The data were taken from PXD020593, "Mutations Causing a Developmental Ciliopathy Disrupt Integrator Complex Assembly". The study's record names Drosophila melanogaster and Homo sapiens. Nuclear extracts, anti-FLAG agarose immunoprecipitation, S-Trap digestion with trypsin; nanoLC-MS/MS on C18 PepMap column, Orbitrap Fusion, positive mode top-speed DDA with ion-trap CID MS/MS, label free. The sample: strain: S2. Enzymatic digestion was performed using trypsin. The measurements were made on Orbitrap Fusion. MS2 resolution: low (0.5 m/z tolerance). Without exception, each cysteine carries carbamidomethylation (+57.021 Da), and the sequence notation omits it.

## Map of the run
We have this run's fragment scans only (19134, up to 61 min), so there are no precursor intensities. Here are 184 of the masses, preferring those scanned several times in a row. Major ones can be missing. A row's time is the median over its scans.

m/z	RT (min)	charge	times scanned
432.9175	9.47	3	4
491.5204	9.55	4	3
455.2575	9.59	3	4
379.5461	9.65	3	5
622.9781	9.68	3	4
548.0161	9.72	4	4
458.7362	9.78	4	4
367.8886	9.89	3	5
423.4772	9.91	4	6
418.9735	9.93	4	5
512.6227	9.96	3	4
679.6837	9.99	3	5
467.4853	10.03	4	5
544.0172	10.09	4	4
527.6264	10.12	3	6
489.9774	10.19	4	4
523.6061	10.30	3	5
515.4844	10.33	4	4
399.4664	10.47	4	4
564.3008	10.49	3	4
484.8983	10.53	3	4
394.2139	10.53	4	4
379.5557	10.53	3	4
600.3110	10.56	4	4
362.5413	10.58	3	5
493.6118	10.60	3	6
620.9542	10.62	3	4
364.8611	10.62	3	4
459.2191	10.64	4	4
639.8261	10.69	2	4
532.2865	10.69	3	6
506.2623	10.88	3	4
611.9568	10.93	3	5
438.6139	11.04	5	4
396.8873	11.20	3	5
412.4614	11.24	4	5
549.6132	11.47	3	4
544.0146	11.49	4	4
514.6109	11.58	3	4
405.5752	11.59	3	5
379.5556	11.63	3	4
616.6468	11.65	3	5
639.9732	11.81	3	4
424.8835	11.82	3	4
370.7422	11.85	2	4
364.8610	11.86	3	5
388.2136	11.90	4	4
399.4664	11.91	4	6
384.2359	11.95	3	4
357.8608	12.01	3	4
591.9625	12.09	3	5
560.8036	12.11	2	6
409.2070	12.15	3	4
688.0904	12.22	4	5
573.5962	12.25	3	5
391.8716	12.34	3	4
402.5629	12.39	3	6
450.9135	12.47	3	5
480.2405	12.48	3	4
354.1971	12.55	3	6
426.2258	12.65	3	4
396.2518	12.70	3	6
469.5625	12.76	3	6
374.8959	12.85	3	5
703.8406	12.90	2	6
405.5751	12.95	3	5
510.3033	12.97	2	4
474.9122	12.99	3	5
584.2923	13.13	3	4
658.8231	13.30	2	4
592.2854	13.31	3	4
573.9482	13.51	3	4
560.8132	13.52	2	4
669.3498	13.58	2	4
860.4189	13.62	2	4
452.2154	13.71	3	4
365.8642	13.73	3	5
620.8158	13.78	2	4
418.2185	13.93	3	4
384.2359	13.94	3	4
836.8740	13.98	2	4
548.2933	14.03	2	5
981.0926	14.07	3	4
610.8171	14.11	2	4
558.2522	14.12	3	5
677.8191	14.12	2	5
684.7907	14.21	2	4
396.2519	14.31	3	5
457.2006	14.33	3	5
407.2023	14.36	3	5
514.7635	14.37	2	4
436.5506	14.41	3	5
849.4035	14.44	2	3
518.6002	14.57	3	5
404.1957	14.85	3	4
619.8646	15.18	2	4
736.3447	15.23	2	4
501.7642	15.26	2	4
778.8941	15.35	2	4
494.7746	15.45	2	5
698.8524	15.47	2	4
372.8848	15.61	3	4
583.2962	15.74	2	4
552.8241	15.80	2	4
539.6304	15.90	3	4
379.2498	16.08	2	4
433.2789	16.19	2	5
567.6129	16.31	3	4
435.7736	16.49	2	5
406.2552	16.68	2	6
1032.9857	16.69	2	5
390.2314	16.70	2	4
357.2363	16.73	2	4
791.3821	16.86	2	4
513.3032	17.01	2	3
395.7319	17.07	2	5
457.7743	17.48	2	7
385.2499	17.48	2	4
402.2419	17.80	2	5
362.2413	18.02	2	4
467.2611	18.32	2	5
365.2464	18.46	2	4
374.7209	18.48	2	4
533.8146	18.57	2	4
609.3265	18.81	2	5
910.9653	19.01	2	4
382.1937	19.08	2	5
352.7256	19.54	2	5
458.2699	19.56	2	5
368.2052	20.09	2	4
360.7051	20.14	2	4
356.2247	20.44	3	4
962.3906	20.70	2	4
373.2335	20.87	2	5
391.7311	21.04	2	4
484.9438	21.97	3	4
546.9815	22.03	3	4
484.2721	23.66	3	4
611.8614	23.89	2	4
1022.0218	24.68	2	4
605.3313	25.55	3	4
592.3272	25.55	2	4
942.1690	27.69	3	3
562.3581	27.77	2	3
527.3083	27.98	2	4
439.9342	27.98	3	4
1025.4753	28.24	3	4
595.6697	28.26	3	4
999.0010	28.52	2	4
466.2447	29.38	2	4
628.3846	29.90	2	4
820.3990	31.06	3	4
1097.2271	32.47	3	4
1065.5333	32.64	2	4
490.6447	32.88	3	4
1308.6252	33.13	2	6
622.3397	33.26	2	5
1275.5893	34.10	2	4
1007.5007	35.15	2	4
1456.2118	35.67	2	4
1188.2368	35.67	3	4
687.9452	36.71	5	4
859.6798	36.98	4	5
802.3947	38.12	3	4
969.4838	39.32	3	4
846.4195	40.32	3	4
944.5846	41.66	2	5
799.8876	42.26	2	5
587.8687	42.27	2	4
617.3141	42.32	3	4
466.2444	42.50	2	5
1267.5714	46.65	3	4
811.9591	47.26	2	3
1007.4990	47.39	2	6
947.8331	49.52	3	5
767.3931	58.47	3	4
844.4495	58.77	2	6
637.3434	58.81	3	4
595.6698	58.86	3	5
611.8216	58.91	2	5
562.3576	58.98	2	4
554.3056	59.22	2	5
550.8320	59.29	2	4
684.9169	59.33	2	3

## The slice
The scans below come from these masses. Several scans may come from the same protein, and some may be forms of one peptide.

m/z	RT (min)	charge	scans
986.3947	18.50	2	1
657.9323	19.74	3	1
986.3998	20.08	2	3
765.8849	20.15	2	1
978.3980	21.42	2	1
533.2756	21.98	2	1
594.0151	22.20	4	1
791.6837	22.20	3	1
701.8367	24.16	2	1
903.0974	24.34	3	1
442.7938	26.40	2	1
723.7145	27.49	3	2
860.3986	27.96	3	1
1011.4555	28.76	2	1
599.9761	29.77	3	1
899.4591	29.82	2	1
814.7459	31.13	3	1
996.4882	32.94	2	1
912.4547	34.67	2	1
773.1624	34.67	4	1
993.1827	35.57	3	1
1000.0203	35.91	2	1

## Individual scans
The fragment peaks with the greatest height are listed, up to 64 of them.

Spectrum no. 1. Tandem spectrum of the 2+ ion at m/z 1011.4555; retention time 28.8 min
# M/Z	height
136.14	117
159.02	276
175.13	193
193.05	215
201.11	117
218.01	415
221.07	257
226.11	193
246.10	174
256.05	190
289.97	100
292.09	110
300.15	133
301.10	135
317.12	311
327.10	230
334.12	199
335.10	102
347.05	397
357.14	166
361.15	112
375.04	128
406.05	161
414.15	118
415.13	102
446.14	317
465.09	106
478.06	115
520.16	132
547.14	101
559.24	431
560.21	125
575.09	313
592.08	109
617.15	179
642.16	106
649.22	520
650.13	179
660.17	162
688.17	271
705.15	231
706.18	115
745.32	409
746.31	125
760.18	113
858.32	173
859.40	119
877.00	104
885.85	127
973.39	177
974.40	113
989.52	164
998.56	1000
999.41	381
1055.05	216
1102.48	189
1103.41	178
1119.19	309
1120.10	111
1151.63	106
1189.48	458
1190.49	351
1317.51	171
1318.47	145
Fragment assignments:
ion	m/z
y1 +R	175.13
y2 +A	246.10
y3 +A	317.12
y4 +E	446.14
y5 +L	559.24
y6 +W	745.32
y7 +L	858.32
y8 +D	973.39
y9 +E	1102.48
y10 +S	1189.48
y11 +Q	1317.51
b2 +GC	218.01
b3 +E	347.05
b4 +M	478.06
b5 +N	592.08
b6 +I	705.15
y3-NH3	300.15
b5-NH3	575.09
b6-NH3	688.17
imm W	159.02
y5 isotope	560.21
b6 isotope	706.18
y6 isotope	746.31
y7 isotope	859.40
y8 isotope	974.40
y10 isotope	1190.49
y11 isotope	1318.47
Putative peptide: GCEMNIQSEDLWLEAAR
Posterior probability: 0.99
Other contenders: -
From: Pre-mRNA-processing factor 6 (Prp6, Q9VVU6)

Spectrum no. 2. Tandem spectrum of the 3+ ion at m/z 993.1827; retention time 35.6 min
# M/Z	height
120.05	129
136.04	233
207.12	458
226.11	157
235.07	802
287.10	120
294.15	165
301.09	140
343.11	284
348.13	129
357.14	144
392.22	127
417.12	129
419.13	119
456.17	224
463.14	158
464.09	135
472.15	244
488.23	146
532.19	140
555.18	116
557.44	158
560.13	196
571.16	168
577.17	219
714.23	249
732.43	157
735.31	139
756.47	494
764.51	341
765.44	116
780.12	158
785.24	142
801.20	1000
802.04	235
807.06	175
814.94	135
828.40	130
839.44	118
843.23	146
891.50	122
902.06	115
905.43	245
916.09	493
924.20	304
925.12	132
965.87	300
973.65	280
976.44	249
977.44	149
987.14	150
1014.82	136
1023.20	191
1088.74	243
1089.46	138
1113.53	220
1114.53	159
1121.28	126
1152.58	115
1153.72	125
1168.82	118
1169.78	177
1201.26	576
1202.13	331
Fragment assignments:
ion	m/z
y2 +FK	294.15
y6	735.31
y8 +GL	905.43
y9 +A	976.44
y10 +H	1113.53
y14++	764.51
y15++ +T	814.94
y17++ +FA	924.20
y18++ +V	973.65
y19++ +V	1023.20
y20++ +M	1088.74
y22++ +GA	1152.58
y23++ +P	1201.26
y23+++	801.20
b2 +AY	235.07
b3 +I	348.13
b4 +D	463.14
b5 +N	577.17
b5-NH3	560.13
b7-NH3	714.23
b8-NH3	785.24
a2	207.12
prec-H2O+++	987.14
imm F	120.05
imm Y	136.04
y9 isotope	977.44
y10 isotope	1114.53
Putative peptide: AYIDNPGAMVVFATPGM(+15.99)LHAGLSLQIFK
Posterior probability: 0.60
Other contenders: AYIDNPGAM(+15.99)VVFATPGMLHAGLSLQIFK (confidence 0.40)
Same sequence; the site is what is uncertain.
From: Integrator complex subunit 11 (IntS11, Q9VAH9)

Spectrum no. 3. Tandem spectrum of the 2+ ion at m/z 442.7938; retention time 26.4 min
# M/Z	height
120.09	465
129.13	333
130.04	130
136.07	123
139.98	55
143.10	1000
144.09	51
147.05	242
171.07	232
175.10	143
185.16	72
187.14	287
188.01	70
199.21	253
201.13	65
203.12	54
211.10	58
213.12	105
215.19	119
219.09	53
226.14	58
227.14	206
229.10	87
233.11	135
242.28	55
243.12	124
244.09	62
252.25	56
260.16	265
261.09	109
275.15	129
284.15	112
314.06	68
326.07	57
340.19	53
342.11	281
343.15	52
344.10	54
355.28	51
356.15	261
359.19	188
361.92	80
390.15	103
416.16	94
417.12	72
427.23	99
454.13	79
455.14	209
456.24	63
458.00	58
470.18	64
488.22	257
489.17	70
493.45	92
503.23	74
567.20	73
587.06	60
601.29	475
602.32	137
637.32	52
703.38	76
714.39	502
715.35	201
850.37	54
Fragment assignments:
ion	m/z
y1 +K	147.05
y2 +I	260.16
y3 +V	359.19
y4 +E	488.22
y5 +L	601.29
y6 +L	714.39
b2 +GL	171.07
b3 +L	284.15
y1-H2O	129.13
y2-NH3	243.12
y3-NH3	342.11
y4-H2O	470.18
a2	143.10
y4 isotope	489.17
y5 isotope	602.32
y6 isotope	715.35
Putative peptide: GLLLEVIK
Posterior probability: 0.99
Other contenders: -
From: Regulatory protein zeste (Dmel\CG3548, Q9W140)

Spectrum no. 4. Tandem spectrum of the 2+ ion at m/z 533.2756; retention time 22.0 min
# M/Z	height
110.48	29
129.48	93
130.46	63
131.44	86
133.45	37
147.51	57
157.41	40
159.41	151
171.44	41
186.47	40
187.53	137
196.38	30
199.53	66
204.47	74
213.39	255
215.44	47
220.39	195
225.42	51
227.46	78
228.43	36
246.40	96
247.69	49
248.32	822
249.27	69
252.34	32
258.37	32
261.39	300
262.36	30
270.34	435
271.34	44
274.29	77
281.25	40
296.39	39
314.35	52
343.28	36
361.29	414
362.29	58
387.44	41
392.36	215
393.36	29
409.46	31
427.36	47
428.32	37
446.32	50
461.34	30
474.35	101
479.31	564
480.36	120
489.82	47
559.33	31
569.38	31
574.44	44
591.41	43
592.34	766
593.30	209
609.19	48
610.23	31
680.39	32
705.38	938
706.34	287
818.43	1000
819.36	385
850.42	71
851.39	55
Fragment assignments:
ion	m/z
y3 +GGK	261.39
y4 +M	392.36
y5 +S	479.31
y6 +L	592.34
y7 +L	705.38
y8 +L	818.43
b2 +SC	248.32
b3 +L	361.29
b4 +L	474.35
y5-H2O	461.34
y6-H2O	574.44
b3-H2O	343.28
b5-H2O	569.38
a2	220.39
a4	446.32
b3 isotope	362.29
y4 isotope	393.36
y5 isotope	480.36
y6 isotope	593.30
y7 isotope	706.34
y8 isotope	819.36
Putative peptide: SCLLLSMGGK
Posterior probability: 0.99
Other contenders: -
From: Integrator complex subunit 11 (IntS11, Q9VAH9)

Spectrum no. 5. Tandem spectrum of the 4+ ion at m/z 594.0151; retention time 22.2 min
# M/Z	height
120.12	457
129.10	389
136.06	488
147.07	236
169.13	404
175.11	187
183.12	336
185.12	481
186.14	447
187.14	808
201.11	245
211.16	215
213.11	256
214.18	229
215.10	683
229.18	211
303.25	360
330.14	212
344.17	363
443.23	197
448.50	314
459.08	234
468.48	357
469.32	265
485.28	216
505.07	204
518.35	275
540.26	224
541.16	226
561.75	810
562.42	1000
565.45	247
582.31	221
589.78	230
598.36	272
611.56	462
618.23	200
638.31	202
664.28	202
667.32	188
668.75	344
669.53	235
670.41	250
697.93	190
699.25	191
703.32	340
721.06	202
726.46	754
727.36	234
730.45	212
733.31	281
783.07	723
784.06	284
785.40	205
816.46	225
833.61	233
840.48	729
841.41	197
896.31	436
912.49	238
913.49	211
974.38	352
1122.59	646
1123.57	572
Fragment assignments:
ion	m/z
y1 +R	175.11
y2 +K	303.25
y5 +SID	618.23
y6 +D	733.31
y7 +Y	896.31
y10++ +DAI	598.36
y18+++	721.06
b2 +DP	213.11
b11-H2O++	638.31
b13-H2O++	730.45
a2	185.12
imm Y	136.06
Putative peptide: DPYDKDDEEADAIYDSIDKR
Posterior probability: 0.99
Other contenders: -
From: Pre-mRNA-processing factor 6 (Prp6, Q9VVU6)

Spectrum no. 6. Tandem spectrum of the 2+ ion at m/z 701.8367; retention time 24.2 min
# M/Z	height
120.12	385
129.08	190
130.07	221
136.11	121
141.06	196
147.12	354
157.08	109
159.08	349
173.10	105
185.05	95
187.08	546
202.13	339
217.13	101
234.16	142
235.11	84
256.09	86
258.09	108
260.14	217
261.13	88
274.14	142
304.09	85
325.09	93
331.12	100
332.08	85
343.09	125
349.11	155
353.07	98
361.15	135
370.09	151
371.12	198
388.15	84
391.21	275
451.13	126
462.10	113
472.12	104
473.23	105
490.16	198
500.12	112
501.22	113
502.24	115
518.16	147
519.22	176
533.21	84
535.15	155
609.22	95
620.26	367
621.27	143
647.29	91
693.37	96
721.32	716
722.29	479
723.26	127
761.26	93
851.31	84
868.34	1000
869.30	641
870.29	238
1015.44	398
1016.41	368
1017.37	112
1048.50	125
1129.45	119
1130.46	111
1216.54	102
Fragment assignments:
ion	m/z
y1 +K	147.12
y2 +I	260.14
y3 +M	391.21
y4 +Q	519.22
y5 +T	620.26
y6 +T	721.32
y6++	361.15
y7 +F	868.34
y8 +F	1015.44
y9 +N	1129.45
y10 +S	1216.54
b2 +GE	187.08
b3 +S	274.14
b4 +N	388.15
b5 +F	535.15
y1-H2O	129.08
y1-NH3	130.07
y4-H2O	501.22
y4-NH3	502.24
b3-H2O	256.09
b4-H2O	370.09
b4-NH3	371.12
b5-NH3	518.16
a2	159.08
imm F	120.12
y5 isotope	621.27
y7 isotope	869.30
Putative peptide: GESNFFTTQMIK
Posterior probability: 0.99
Other contenders: -
From: Integrator complex subunit 11 (IntS11, Q9VAH9)

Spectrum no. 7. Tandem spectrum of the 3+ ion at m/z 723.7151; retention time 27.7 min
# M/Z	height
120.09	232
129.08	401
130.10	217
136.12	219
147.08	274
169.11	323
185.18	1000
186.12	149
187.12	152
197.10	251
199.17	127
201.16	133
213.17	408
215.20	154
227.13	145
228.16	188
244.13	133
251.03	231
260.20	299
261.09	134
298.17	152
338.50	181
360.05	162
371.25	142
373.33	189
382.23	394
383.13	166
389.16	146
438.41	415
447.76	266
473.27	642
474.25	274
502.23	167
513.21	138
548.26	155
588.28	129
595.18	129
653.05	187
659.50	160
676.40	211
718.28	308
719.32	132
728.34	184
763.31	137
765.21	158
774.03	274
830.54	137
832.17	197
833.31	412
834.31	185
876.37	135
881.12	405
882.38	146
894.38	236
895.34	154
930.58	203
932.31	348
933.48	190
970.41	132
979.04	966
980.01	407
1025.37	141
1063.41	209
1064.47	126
Fragment assignments:
ion	m/z
y1 +K	147.08
y2 +I	260.20
y3 +E	389.16
y4 +L	502.23
y6 +TD	718.28
y7 +D	833.31
y8 +V	932.31
y9 +M	1063.41
y13++	774.03
y14++ +L	830.54
y15++ +T	881.12
y16++ +V	930.58
y17++ +P	979.04
b2 +VI	213.17
y1-H2O	129.08
y3-H2O	371.25
a2	185.18
y6 isotope	719.32
y8 isotope	933.48
y9 isotope	1064.47
Putative peptide: VIPVTLHQSMMVDTDLEIK
Posterior probability: 0.99
Other contenders: -
From: Integrator complex subunit 11 (IntS11, Q9VAH9)

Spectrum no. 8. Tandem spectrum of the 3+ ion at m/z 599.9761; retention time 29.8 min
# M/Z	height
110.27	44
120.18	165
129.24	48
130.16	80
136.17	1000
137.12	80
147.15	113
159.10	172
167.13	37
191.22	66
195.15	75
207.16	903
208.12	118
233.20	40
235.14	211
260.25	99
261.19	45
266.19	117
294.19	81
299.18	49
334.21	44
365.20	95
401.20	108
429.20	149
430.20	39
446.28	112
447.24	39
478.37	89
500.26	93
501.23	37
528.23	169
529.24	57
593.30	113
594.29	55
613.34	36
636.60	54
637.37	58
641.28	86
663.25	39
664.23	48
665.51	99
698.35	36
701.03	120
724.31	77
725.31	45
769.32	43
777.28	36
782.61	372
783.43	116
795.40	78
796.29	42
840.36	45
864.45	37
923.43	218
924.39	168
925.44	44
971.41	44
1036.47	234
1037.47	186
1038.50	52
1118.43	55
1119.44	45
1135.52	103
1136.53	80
Fragment assignments:
ion	m/z
y1 +K	147.15
y2 +I	260.25
y3 +W	446.28
y4 +F	593.30
y5 +M	724.31
y6 +A	795.40
y8 +GA	923.43
y9 +L	1036.47
y10 +V	1135.52
y12++ +GH	665.51
y13++ +A	701.03
y14++ +Y	782.61
b2 +AY	235.14
b6	663.25
y1-NH3	130.16
a2	207.16
y3-NH3 or b8-H2O++	429.20
imm F	120.18
imm Y	136.17
imm W	159.10
y3 isotope	447.24
y4 isotope	594.29
y5 isotope	725.31
y6 isotope	796.29
y9 isotope	1037.47
y10 isotope	1136.53
Putative peptide: AYYAGHVLGAAMFWIK
Posterior probability: 0.99
Other contenders: -
From: Integrator complex subunit 11 (IntS11, Q9VAH9)

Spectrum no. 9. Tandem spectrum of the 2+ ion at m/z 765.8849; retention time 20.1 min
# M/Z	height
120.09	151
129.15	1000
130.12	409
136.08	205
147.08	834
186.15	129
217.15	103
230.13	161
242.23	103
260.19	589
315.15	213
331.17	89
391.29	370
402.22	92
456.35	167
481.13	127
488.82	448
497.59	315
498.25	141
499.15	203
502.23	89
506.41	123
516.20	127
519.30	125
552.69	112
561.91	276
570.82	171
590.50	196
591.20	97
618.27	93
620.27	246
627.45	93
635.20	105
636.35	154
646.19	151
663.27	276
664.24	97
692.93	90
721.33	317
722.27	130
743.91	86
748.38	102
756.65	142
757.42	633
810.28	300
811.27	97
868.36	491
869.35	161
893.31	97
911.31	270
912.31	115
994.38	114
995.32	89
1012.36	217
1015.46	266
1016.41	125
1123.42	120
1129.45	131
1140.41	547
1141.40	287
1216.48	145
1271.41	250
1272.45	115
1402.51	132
Against scan 6, this peptide measures about 128.10 Da heavier. The peaks in common include scan 6's y3, y4, y5, y6, y7, y8, y9 and y10. Moved by the same mass: scan 6's b2 to 315.15 (b3 here), b3 to 402.22 (b4 here), b4 to 516.20 (b5 here), b5 to 663.27 (b6 here).
Fragment assignments:
ion	m/z
y1 +K	147.08
y2 +I	260.19
y3 +M	391.29
y4 +Q	519.30
y5 +T	620.27
y6 +T	721.33
y7 +F	868.36
y8 +F	1015.46
y9 +N	1129.45
y10 +S	1216.48
y12 +GE	1402.51
b2 +KG	186.15
b3 +E	315.15
b4 +S	402.22
b5 +N	516.20
b6 +F	663.27
b7 +F	810.28
b8 +T	911.31
b8++	456.35
b9 +T	1012.36
b10 +Q	1140.41
b10++	570.82
b11 +M	1271.41
b11++	636.35
y1-H2O	129.15
y4-NH3	502.23
b5-H2O	498.25
b5-NH3	499.15
b6-NH3	646.19
b8-H2O	893.31
b9-H2O	994.38
b10-NH3	1123.42
a6	635.20
b12++ or y12-H2O++	692.93
imm F	120.09
b6 isotope	664.24
y6 isotope	722.27
b7 isotope	811.27
y7 isotope	869.35
b8 isotope	912.31
b9-H2O isotope	995.32
y8 isotope	1016.41
b10 isotope	1141.40
b11 isotope	1272.45
Putative peptide: KGESNFFTTQMIK
Posterior probability: 0.99
Other contenders: -
From: Integrator complex subunit 11 (IntS11, Q9VAH9)

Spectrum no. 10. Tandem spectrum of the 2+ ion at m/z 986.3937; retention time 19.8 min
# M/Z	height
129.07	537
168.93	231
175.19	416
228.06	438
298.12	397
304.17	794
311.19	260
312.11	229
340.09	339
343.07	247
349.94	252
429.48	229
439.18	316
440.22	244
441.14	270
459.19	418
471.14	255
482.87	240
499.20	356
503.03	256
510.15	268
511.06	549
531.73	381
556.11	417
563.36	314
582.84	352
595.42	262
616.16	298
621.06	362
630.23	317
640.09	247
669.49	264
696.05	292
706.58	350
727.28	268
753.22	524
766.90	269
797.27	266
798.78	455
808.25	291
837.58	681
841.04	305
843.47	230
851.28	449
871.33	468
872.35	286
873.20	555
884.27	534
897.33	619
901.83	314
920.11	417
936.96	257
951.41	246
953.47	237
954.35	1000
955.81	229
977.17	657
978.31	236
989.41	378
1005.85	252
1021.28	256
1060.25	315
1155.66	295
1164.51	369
Fragment assignments:
ion	m/z
y1 +R	175.19
y2 +E	304.17
y6	753.22
y7 +M	884.27
y8 +H	1021.28
y8++	511.06
b2 +NI	228.06
b8	951.41
b4-NH3	471.14
prec-H2O++	977.17
Putative peptide: NIM(+15.99)LDCGMHMGYNDER
Posterior probability: 0.60
Other contenders: NIMLDCGM(+15.99)HMGYNDER (confidence 0.30)
Same sequence; the site is what is uncertain.
From: Integrator complex subunit 11 (IntS11, Q9VAH9)

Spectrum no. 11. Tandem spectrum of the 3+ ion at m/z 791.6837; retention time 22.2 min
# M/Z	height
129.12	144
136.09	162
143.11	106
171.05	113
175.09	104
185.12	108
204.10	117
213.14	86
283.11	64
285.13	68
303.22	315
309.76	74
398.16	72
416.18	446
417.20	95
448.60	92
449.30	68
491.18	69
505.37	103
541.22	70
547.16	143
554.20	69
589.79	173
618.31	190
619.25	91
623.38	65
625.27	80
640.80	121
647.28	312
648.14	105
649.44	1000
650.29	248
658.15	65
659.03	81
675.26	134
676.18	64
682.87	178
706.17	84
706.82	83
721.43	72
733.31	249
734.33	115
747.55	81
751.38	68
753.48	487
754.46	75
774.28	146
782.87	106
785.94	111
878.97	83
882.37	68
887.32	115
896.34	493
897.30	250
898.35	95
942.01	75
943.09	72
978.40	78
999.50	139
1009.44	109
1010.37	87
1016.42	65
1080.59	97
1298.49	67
Same neutral mass as scan 5, at another charge and at about the same time. The peaks in common include scan 5's b2, y1, y2, y5, y6 and y7.
Fragment assignments:
ion	m/z
y1 +R	175.09
y2 +K	303.22
y5 +SID	618.31
y5++	309.76
y6 +D	733.31
y7 +Y	896.34
y7++	448.60
y8 +I	1009.44
y8++	505.37
y9 +A	1080.59
y14+++	547.16
y16++ +KD	942.01
y17++ +D	999.50
y19+++ +PY	753.48
b2 +DP	213.14
b4 +YD	491.18
b9++	554.20
b11++ +AD	647.28
b12++ +A	682.87
y2-H2O	285.13
a2	185.12
y11-NH3++ or y11-H2O++	625.27
prec-H2O+++	785.94
imm Y	136.09
y7 isotope	897.30
y8 isotope	1010.37
Putative peptide: DPYDKDDEEADAIYDSIDKR
Posterior probability: 0.99
Other contenders: -
From: Pre-mRNA-processing factor 6 (Prp6, Q9VVU6)

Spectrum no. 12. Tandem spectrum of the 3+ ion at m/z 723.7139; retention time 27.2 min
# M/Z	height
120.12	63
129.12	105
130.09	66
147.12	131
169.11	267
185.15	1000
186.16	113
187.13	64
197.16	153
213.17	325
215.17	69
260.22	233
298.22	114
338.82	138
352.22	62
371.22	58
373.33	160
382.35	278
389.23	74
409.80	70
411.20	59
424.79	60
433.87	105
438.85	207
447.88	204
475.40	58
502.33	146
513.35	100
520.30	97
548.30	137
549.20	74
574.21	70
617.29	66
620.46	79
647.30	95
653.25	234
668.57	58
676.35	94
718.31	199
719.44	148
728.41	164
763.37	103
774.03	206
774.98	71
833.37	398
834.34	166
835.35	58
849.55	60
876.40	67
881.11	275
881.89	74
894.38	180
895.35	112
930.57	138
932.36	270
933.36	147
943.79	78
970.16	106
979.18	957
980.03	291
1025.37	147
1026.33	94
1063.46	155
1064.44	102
The same precursor as scan 7. Shared peaks include scan 7's y6, y7, y8, y9, y13++, y15++, y16++ and y17++.
Fragment assignments:
ion	m/z
y1 +K	147.12
y2 +I	260.22
y3 +E	389.23
y4 +L	502.33
y5 +D	617.29
y6 +T	718.31
y7 +D	833.37
y8 +V	932.36
y9 +M	1063.46
y13++	774.03
y15++ +TL	881.11
y16++ +V	930.57
y17++ +P	979.18
y17+++	653.25
b2 +VI	213.17
y1-H2O	129.12
y3-H2O	371.22
y17-H2O++	970.16
a2	185.15
y8 isotope	933.36
y9 isotope	1064.44
Putative peptide: VIPVTLHQSMMVDTDLEIK
Posterior probability: 0.99
Other contenders: -
From: Integrator complex subunit 11 (IntS11, Q9VAH9)

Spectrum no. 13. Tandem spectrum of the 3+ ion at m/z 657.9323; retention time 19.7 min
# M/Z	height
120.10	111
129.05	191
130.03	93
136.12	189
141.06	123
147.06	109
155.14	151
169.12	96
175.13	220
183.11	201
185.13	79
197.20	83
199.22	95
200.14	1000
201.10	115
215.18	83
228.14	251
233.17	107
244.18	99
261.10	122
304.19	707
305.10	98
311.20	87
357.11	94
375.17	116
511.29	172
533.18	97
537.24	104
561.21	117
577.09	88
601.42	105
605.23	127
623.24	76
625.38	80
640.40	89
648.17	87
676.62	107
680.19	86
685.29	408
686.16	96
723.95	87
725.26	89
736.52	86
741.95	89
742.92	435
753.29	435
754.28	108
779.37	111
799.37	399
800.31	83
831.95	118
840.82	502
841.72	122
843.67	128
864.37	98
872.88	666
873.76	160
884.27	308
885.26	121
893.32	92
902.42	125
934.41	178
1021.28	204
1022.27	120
Fragment assignments:
ion	m/z
y1 +R	175.13
y2 +E	304.19
y4 +ND	533.18
y6 +GY	753.29
y7 +M	884.27
y8++ +H	511.29
y10++ +GM	605.23
y11++ +C	685.29
y12++ +D	742.92
y13++ +L	799.37
y14++ +M(+15.99)	872.88
b2 +NI	228.14
b3 +M(+15.99)	375.17
b3-H2O	357.11
b10-H2O++	601.42
a2	200.14
imm Y	136.12
y6 isotope	754.28
y7 isotope	885.26
Putative peptide: NIM(+15.99)LDCGMHMGYNDER
Posterior probability: 0.99
Other contenders: -
From: Integrator complex subunit 11 (IntS11, Q9VAH9)

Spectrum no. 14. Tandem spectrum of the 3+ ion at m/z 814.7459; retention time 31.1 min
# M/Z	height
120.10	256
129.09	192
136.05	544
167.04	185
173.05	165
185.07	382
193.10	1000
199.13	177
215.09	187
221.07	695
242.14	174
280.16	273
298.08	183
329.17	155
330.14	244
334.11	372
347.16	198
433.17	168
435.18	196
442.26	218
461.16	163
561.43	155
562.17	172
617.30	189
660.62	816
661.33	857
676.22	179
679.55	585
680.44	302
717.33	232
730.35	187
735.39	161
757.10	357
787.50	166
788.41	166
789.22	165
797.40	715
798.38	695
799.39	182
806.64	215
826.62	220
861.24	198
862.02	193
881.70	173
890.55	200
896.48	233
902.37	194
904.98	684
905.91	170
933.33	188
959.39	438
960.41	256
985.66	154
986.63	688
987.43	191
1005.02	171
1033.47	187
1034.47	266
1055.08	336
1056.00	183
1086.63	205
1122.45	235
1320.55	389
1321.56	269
Fragment assignments:
ion	m/z
y5	617.30
y6 +I	730.35
y8 +GD	902.37
y9 +G	959.39
y13++	717.33
y15++ +SM	826.62
y16++ +Q	890.55
y19++ +TDL	1055.08
b2 +GY	221.07
b3 +L	334.11
b4 +T	435.18
b8-NH3	861.24
a2	193.10
y12++ or b12++	660.62
y10 or b10	1122.45
y12 or b12	1320.55
imm Y	136.05
y9 isotope	960.41
Putative peptide: GYLTDLQSMIPTYGGDINDIKK
Posterior probability: 0.99
Other contenders: -
From: Pre-mRNA-processing factor 6 (Prp6, Q9VVU6)

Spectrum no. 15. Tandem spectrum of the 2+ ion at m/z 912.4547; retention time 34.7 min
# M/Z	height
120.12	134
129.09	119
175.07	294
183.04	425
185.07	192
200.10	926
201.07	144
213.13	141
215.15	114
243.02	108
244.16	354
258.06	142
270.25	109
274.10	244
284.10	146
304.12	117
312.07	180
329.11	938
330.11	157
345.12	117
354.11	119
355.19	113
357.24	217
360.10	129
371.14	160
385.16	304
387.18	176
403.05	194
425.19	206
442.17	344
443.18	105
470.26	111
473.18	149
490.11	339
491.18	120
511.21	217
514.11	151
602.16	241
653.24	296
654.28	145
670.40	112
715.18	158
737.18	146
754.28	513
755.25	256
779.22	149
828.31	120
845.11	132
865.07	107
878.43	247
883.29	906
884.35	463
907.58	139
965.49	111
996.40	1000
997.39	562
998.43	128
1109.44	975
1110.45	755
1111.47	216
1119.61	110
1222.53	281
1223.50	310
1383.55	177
Fragment assignments:
ion	m/z
y1 +R	175.07
y2 +E	304.12
y3 +W	490.11
y4 +Y	653.24
y5 +T	754.28
y6 +E	883.29
y7 +L	996.40
y8 +L	1109.44
y9 +I	1222.53
b2 +AQ	200.10
b3 +E	329.11
b4 +L	442.17
b5 +C	602.16
b6 +I	715.18
b7 +L	828.31
y3-NH3	473.18
y5-NH3	737.18
b2-NH3	183.04
b3-NH3	312.07
b4-NH3	425.19
b4 isotope	443.18
y3 isotope	491.18
y4 isotope	654.28
y5 isotope	755.25
y6 isotope	884.35
y7 isotope	997.39
y8 isotope	1110.45
Putative peptide: AQELCILLETYWER
Posterior probability: 0.99
Other contenders: -
From: Integrator complex subunit 11 (IntS11, Q9VAH9)

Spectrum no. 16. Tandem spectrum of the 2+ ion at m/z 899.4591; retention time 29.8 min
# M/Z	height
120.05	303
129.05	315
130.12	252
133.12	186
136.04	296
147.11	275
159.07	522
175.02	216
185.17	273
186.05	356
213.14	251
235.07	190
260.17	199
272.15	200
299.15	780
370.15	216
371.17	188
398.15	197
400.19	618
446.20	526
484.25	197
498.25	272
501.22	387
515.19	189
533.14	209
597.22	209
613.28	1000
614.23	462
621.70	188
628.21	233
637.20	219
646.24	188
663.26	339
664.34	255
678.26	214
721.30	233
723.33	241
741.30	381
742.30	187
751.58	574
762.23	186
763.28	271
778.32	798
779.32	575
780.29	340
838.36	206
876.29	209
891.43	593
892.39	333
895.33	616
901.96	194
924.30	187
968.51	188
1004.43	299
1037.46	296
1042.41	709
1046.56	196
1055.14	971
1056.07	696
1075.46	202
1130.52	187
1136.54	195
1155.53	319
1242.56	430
Same neutral mass as scan 8, in a different charge state and at about the same time. Shared peaks include that scan's b2, b6, y1, y2 and y3.
Fragment assignments:
ion	m/z
y1 +K	147.11
y2 +I	260.17
y3 +W	446.20
y11++	637.20
b2 +AY	235.07
b3 +Y	398.15
b6 +AGH	663.26
b7 +V	762.23
y1-H2O	129.05
a3	370.15
a5	498.25
a11	1046.56
prec-NH3++	891.43
imm F	120.05
imm Y	136.04
imm W	159.07
Putative peptide: AYYAGHVLGAAMFWIK
Posterior probability: 0.99
Other contenders: -
From: Integrator complex subunit 11 (IntS11, Q9VAH9)

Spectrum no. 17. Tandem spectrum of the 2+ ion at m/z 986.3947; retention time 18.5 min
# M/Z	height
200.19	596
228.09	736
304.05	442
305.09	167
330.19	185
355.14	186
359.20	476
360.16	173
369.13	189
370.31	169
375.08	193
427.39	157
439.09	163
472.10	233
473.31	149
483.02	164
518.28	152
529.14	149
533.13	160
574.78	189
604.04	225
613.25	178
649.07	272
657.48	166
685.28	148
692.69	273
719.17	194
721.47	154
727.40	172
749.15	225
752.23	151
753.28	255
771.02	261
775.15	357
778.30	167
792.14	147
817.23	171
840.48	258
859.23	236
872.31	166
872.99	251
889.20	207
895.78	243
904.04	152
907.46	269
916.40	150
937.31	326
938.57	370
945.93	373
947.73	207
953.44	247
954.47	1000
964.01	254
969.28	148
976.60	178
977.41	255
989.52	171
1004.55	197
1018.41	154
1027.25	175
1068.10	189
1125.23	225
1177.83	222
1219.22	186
Same neutral mass as scan 13, at another charge. A modification may sit on another residue here, which would move the fragments between the two sites. Shared peaks include that scan's b2, y2, y4, y6 and y14++.
Fragment assignments:
ion	m/z
y2 +ER	304.05
y4 +ND	533.13
y6 +GY	753.28
y10++	613.25
y14++	872.99
b2 +NI	228.09
b3 +M	359.20
b4 +L	472.10
a2	200.19
a6	719.17
prec-H2O++	977.41
Putative peptide: NIMLDCGM(+15.99)HMGYNDER
Posterior probability: 0.50
Other contenders: NIMLDCGMHM(+15.99)GYNDER (confidence 0.35); anything else (confidence 0.15)
Same sequence; the site is what is uncertain.
From: Integrator complex subunit 11 (IntS11, Q9VAH9)

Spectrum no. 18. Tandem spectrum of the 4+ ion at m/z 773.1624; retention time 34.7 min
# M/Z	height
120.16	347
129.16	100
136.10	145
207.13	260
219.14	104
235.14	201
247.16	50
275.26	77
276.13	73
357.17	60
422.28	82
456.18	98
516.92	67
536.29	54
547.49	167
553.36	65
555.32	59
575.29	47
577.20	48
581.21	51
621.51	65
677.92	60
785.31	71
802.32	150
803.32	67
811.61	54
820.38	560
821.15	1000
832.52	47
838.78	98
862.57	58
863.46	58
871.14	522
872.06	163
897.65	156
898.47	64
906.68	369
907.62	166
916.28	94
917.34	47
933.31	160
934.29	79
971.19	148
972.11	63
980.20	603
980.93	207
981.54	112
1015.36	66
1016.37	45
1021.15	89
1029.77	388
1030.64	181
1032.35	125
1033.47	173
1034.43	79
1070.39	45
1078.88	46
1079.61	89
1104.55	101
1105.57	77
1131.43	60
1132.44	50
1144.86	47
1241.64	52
Fragment assignments:
ion	m/z
y2 +KK	275.26
y3 +F	422.28
y9	1033.47
y10 +A	1104.55
y11 +H	1241.64
y11++	621.51
y12++ +L	677.92
y15++ +PGM	820.38
y15+++	547.49
y16++ +T	871.14
y17++ +A	906.68
y18++ +F	980.20
y19++ +V	1029.77
y20++ +V	1079.61
b2 +AY	235.14
b5 +IDN	577.20
b8 +PGA	802.32
b9 +M	933.31
b10 +V	1032.35
b11 +V	1131.43
y17-H2O++	897.65
y18-H2O++	971.19
b8-NH3	785.31
b9-NH3	916.28
b10-NH3	1015.36
imm F	120.16
imm Y	136.10
b8 isotope	803.32
b9-NH3 isotope	917.34
b9 isotope	934.29
b10-NH3 isotope	1016.37
y9 isotope	1034.43
y10 isotope	1105.57
b11 isotope	1132.44
Putative peptide: AYIDNPGAMVVFATPGMLHAGLSLQIFKK
Posterior probability: 0.99
Other contenders: -
From: Integrator complex subunit 11 (IntS11, Q9VAH9)

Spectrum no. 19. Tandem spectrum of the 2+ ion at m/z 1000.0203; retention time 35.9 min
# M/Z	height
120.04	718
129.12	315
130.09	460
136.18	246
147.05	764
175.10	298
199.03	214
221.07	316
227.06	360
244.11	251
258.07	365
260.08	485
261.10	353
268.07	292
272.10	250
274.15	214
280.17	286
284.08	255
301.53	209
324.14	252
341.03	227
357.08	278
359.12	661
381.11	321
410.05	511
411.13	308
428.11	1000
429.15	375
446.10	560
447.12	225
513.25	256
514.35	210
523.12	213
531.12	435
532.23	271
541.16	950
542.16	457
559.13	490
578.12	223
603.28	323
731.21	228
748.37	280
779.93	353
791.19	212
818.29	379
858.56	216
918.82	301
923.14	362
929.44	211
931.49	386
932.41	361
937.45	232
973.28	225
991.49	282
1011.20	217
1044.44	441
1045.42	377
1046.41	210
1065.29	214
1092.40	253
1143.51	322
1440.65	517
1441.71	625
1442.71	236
Fragment assignments:
ion	m/z
y1 +R	175.10
y6	731.21
y7 +S	818.29
y8 +L	931.49
y9 +I	1044.44
y12 +PLW	1440.65
b2 +CP	258.07
b3 +T	359.12
b4 +S	446.10
b5 +I	559.13
b3-H2O	341.03
b4-H2O	428.11
b5-H2O	541.16
b8-H2O	937.45
b4-H2O isotope	429.15
b4 isotope	447.12
b5-H2O isotope	542.16
Putative peptide: CPTSIPLWILSANLEER
Posterior probability: 0.99
Other contenders: -
From: Pre-mRNA-processing factor 6 (Prp6, Q9VVU6)

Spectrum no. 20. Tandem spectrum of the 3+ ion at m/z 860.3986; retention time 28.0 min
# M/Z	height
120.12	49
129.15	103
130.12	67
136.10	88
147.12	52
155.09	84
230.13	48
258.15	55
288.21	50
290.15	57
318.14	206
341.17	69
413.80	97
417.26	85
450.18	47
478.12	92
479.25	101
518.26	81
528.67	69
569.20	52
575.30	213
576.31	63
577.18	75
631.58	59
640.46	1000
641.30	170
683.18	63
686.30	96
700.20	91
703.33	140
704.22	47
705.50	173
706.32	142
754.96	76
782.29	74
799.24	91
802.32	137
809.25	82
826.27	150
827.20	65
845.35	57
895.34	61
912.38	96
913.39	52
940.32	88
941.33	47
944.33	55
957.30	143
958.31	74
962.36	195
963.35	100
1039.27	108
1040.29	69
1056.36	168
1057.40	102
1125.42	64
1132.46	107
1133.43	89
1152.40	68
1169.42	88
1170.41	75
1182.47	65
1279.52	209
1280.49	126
Fragment assignments:
ion	m/z
y1 +K	147.12
y3 +GN	318.14
y4 +V	417.26
y5 +T	518.26
y6 +G	575.30
y6++	288.21
y7 +Q	703.33
y8 +V	802.32
y9 +C	962.36
y10 +Y	1125.42
y11 +G	1182.47
y12 +P	1279.52
y12++	640.46
b2 +WA	258.15
b7	826.27
b7++	413.80
b8 +M	957.30
b8++	479.25
b9 +V	1056.36
b10 +I	1169.42
y7-NH3	686.30
y9-H2O	944.33
b8-NH3	940.32
b9-NH3	1039.27
a2	230.13
b14++ or b7-NH3	809.25
imm Y	136.10
y6 isotope	576.31
y7 isotope	704.22
b7 isotope	827.20
b8-NH3 isotope	941.33
b8 isotope	958.31
y9 isotope	963.35
b9-NH3 isotope	1040.29
b9 isotope	1057.40
b10 isotope	1170.41
y12 isotope	1280.49
Putative peptide: WAPNENNMVIMPGYCVQGTVGNK
Posterior probability: 0.99
Other contenders: -
From: Integrator complex subunit 11 (IntS11, Q9VAH9)

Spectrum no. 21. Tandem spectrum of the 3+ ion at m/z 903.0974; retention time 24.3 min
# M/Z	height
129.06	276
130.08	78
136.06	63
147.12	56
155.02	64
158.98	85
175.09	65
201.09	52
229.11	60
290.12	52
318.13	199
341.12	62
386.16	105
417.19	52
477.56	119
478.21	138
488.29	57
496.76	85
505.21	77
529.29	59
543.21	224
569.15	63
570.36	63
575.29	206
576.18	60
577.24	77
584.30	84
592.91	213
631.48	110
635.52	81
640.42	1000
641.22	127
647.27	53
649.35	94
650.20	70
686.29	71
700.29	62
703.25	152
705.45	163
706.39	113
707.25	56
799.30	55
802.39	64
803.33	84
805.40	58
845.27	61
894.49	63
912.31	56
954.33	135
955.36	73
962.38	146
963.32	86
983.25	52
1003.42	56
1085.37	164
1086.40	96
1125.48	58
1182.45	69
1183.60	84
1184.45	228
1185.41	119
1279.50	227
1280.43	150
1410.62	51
Relative to scan 20, the neutral mass is about 128.10 Da heavier. Recurring here: scan 20's y6, y7, y8, y9, y10, y11, y12 and y12++. Moved by the same mass, divided by the ion's charge: that scan's b2 to 386.16 (b3 here), b7 to 954.33 (b8 here), b7++ to 478.21 (b8++ here), b8 to 1085.37 (b9 here), b8++ to 543.21 (b9++ here).
Fragment assignments:
ion	m/z
y1 +K	147.12
y3 +GN	318.13
y4 +V	417.19
y6 +GT	575.29
y7 +Q	703.25
y8 +V	802.39
y9 +C	962.38
y10 +Y	1125.48
y11 +G	1182.45
y12 +P	1279.50
y12++	640.42
b3 +KWA	386.16
b8	954.33
b8++	478.21
b9 +M	1085.37
b9++	543.21
b10 +V	1184.45
b10++	592.91
b11++ +I	649.35
y1-H2O	129.06
y7-NH3	686.29
y15-NH3++ or y15-H2O++	803.33
imm Y	136.06
imm W	158.98
y6 isotope	576.18
b8 isotope	955.36
y9 isotope	963.32
b9 isotope	1086.40
b10 isotope	1185.41
y12 isotope	1280.43
Putative peptide: KWAPNENNMVIMPGYCVQGTVGNK
Posterior probability: 0.99
Other contenders: -
From: Integrator complex subunit 11 (IntS11, Q9VAH9)

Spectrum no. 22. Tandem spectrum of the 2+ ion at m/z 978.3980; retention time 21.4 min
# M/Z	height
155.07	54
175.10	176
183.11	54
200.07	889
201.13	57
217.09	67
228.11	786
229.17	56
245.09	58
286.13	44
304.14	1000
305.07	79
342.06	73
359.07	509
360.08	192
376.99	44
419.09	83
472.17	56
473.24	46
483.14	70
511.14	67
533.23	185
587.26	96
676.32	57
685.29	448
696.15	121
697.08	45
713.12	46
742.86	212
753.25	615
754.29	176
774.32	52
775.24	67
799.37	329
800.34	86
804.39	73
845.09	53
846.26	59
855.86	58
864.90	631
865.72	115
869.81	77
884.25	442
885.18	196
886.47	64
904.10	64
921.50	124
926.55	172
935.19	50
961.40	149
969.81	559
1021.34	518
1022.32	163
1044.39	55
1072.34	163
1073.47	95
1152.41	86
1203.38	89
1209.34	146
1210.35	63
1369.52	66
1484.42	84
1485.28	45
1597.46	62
Relative to scan 13, the neutral mass is about 15.99 Da lighter. The peaks in common include scan 13's y2, y4, y6, y7, y8++, y11++, y12++ and y13++. Moved by the same mass, divided by the ion's charge: that scan's b3 to 359.07, y14++ to 864.90.
Fragment assignments:
ion	m/z
y1 +R	175.10
y2 +E	304.14
y3 +D	419.09
y4 +N	533.23
y5 +Y	696.15
y6 +G	753.25
y7 +M	884.25
y8 +H	1021.34
y8++	511.14
y9 +M	1152.41
y10 +G	1209.34
y11 +C	1369.52
y11++	685.29
y12 +D	1484.42
y12++	742.86
y13 +L	1597.46
y13++	799.37
y14++ +M	864.90
y15++ +I	921.50
b2 +NI	228.11
b3 +M	359.07
b4 +L	472.17
b5 +D	587.26
b7 +CG	804.39
b8 +M	935.19
b9 +H	1072.34
b10 +M	1203.38
y2-H2O	286.13
y11-H2O++	676.32
y14-H2O++	855.86
b3-NH3	342.06
a2	200.07
a9	1044.39
y5 isotope	697.08
y6 isotope	754.29
y7 isotope	885.18
y8 isotope	1022.32
b9 isotope	1073.47
y10 isotope	1210.35
y12 isotope	1485.28
Putative peptide: NIMLDCGMHMGYNDER
Posterior probability: 0.99
Other contenders: -
From: Integrator complex subunit 11 (IntS11, Q9VAH9)

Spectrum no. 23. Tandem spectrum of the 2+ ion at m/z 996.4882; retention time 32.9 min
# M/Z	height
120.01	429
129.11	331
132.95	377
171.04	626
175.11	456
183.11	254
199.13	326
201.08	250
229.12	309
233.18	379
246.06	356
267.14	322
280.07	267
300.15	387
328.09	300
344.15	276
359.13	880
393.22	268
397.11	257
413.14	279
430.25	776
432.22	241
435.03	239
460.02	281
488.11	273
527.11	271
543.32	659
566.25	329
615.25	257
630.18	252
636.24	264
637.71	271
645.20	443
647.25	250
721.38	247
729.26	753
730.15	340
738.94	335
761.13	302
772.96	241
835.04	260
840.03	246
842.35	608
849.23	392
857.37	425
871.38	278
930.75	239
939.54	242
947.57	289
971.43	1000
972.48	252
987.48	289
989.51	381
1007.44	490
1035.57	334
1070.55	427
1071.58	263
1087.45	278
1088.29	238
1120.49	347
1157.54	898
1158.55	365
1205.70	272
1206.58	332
Fragment assignments:
ion	m/z
y1 +R	175.11
y2 +A	246.06
y3 +L	359.13
y4 +A	430.25
y5 +L	543.32
y6 +W	729.26
y7 +L	842.35
y8 +E	971.43
y9 +V	1070.55
y10 +S	1157.54
y11++ +T	630.18
b2 +AV	171.04
b3 +E	300.15
b4 +C	460.02
b7 +CNT	835.04
y4-NH3	413.14
a4	432.22
prec-H2O++	987.48
y6 isotope	730.15
y8 isotope	972.48
y9 isotope	1071.58
y10 isotope	1158.55
Putative peptide: AVECCNTSVELWLALAR
Posterior probability: 0.99
Other contenders: -
From: Pre-mRNA-processing factor 6 (Prp6, Q9VVU6)

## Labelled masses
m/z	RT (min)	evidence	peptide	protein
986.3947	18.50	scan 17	NIMLDCGM(+15.99)HMGYNDER (site uncertain)	IntS11
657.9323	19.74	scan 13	NIM(+15.99)LDCGMHMGYNDER	IntS11
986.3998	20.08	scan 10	NIM(+15.99)LDCGMHMGYNDER (site uncertain)	IntS11
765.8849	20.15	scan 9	KGESNFFTTQMIK	IntS11
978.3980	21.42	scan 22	NIMLDCGMHMGYNDER	IntS11
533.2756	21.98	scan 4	SCLLLSMGGK	IntS11
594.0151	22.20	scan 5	DPYDKDDEEADAIYDSIDKR	Prp6
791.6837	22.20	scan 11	DPYDKDDEEADAIYDSIDKR	Prp6
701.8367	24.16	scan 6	GESNFFTTQMIK	IntS11
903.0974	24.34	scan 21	KWAPNENNMVIMPGYCVQGTVGNK	IntS11
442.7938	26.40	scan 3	GLLLEVIK	Regulatory protein zeste (Q9W140)
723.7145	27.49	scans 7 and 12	VIPVTLHQSMMVDTDLEIK	IntS11
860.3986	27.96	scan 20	WAPNENNMVIMPGYCVQGTVGNK	IntS11
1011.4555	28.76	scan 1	GCEMNIQSEDLWLEAAR	Prp6
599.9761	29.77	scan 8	AYYAGHVLGAAMFWIK	IntS11
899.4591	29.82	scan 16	AYYAGHVLGAAMFWIK	IntS11
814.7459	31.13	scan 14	GYLTDLQSMIPTYGGDINDIKK	Prp6
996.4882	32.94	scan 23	AVECCNTSVELWLALAR	Prp6
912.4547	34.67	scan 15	AQELCILLETYWER	IntS11
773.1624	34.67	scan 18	AYIDNPGAMVVFATPGMLHAGLSLQIFKK	IntS11
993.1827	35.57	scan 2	AYIDNPGAMVVFATPGM(+15.99)LHAGLSLQIFK (site uncertain)	IntS11
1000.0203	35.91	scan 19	CPTSIPLWILSANLEER	Prp6

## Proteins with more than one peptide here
- Scans 1, 5, 11, 14, 19 and 23: 5 peptides of Pre-mRNA-processing factor 6 (Prp6, Q9VVU6). These scans cover residues 96-115, 262-283, 325-341, 416-432 and 729-745 of its 931 residues.
- Scans 2, 4, 6, 7, 8, 9, 10, 12, 13, 15, 16, 17, 18, 20, 21 and 22: 11 peptides of Integrator complex subunit 11 (IntS11, Q9VAH9). These scans cover residues 18-43, 115-127, 133-167, 245-258 and 311-362 of its 597 residues.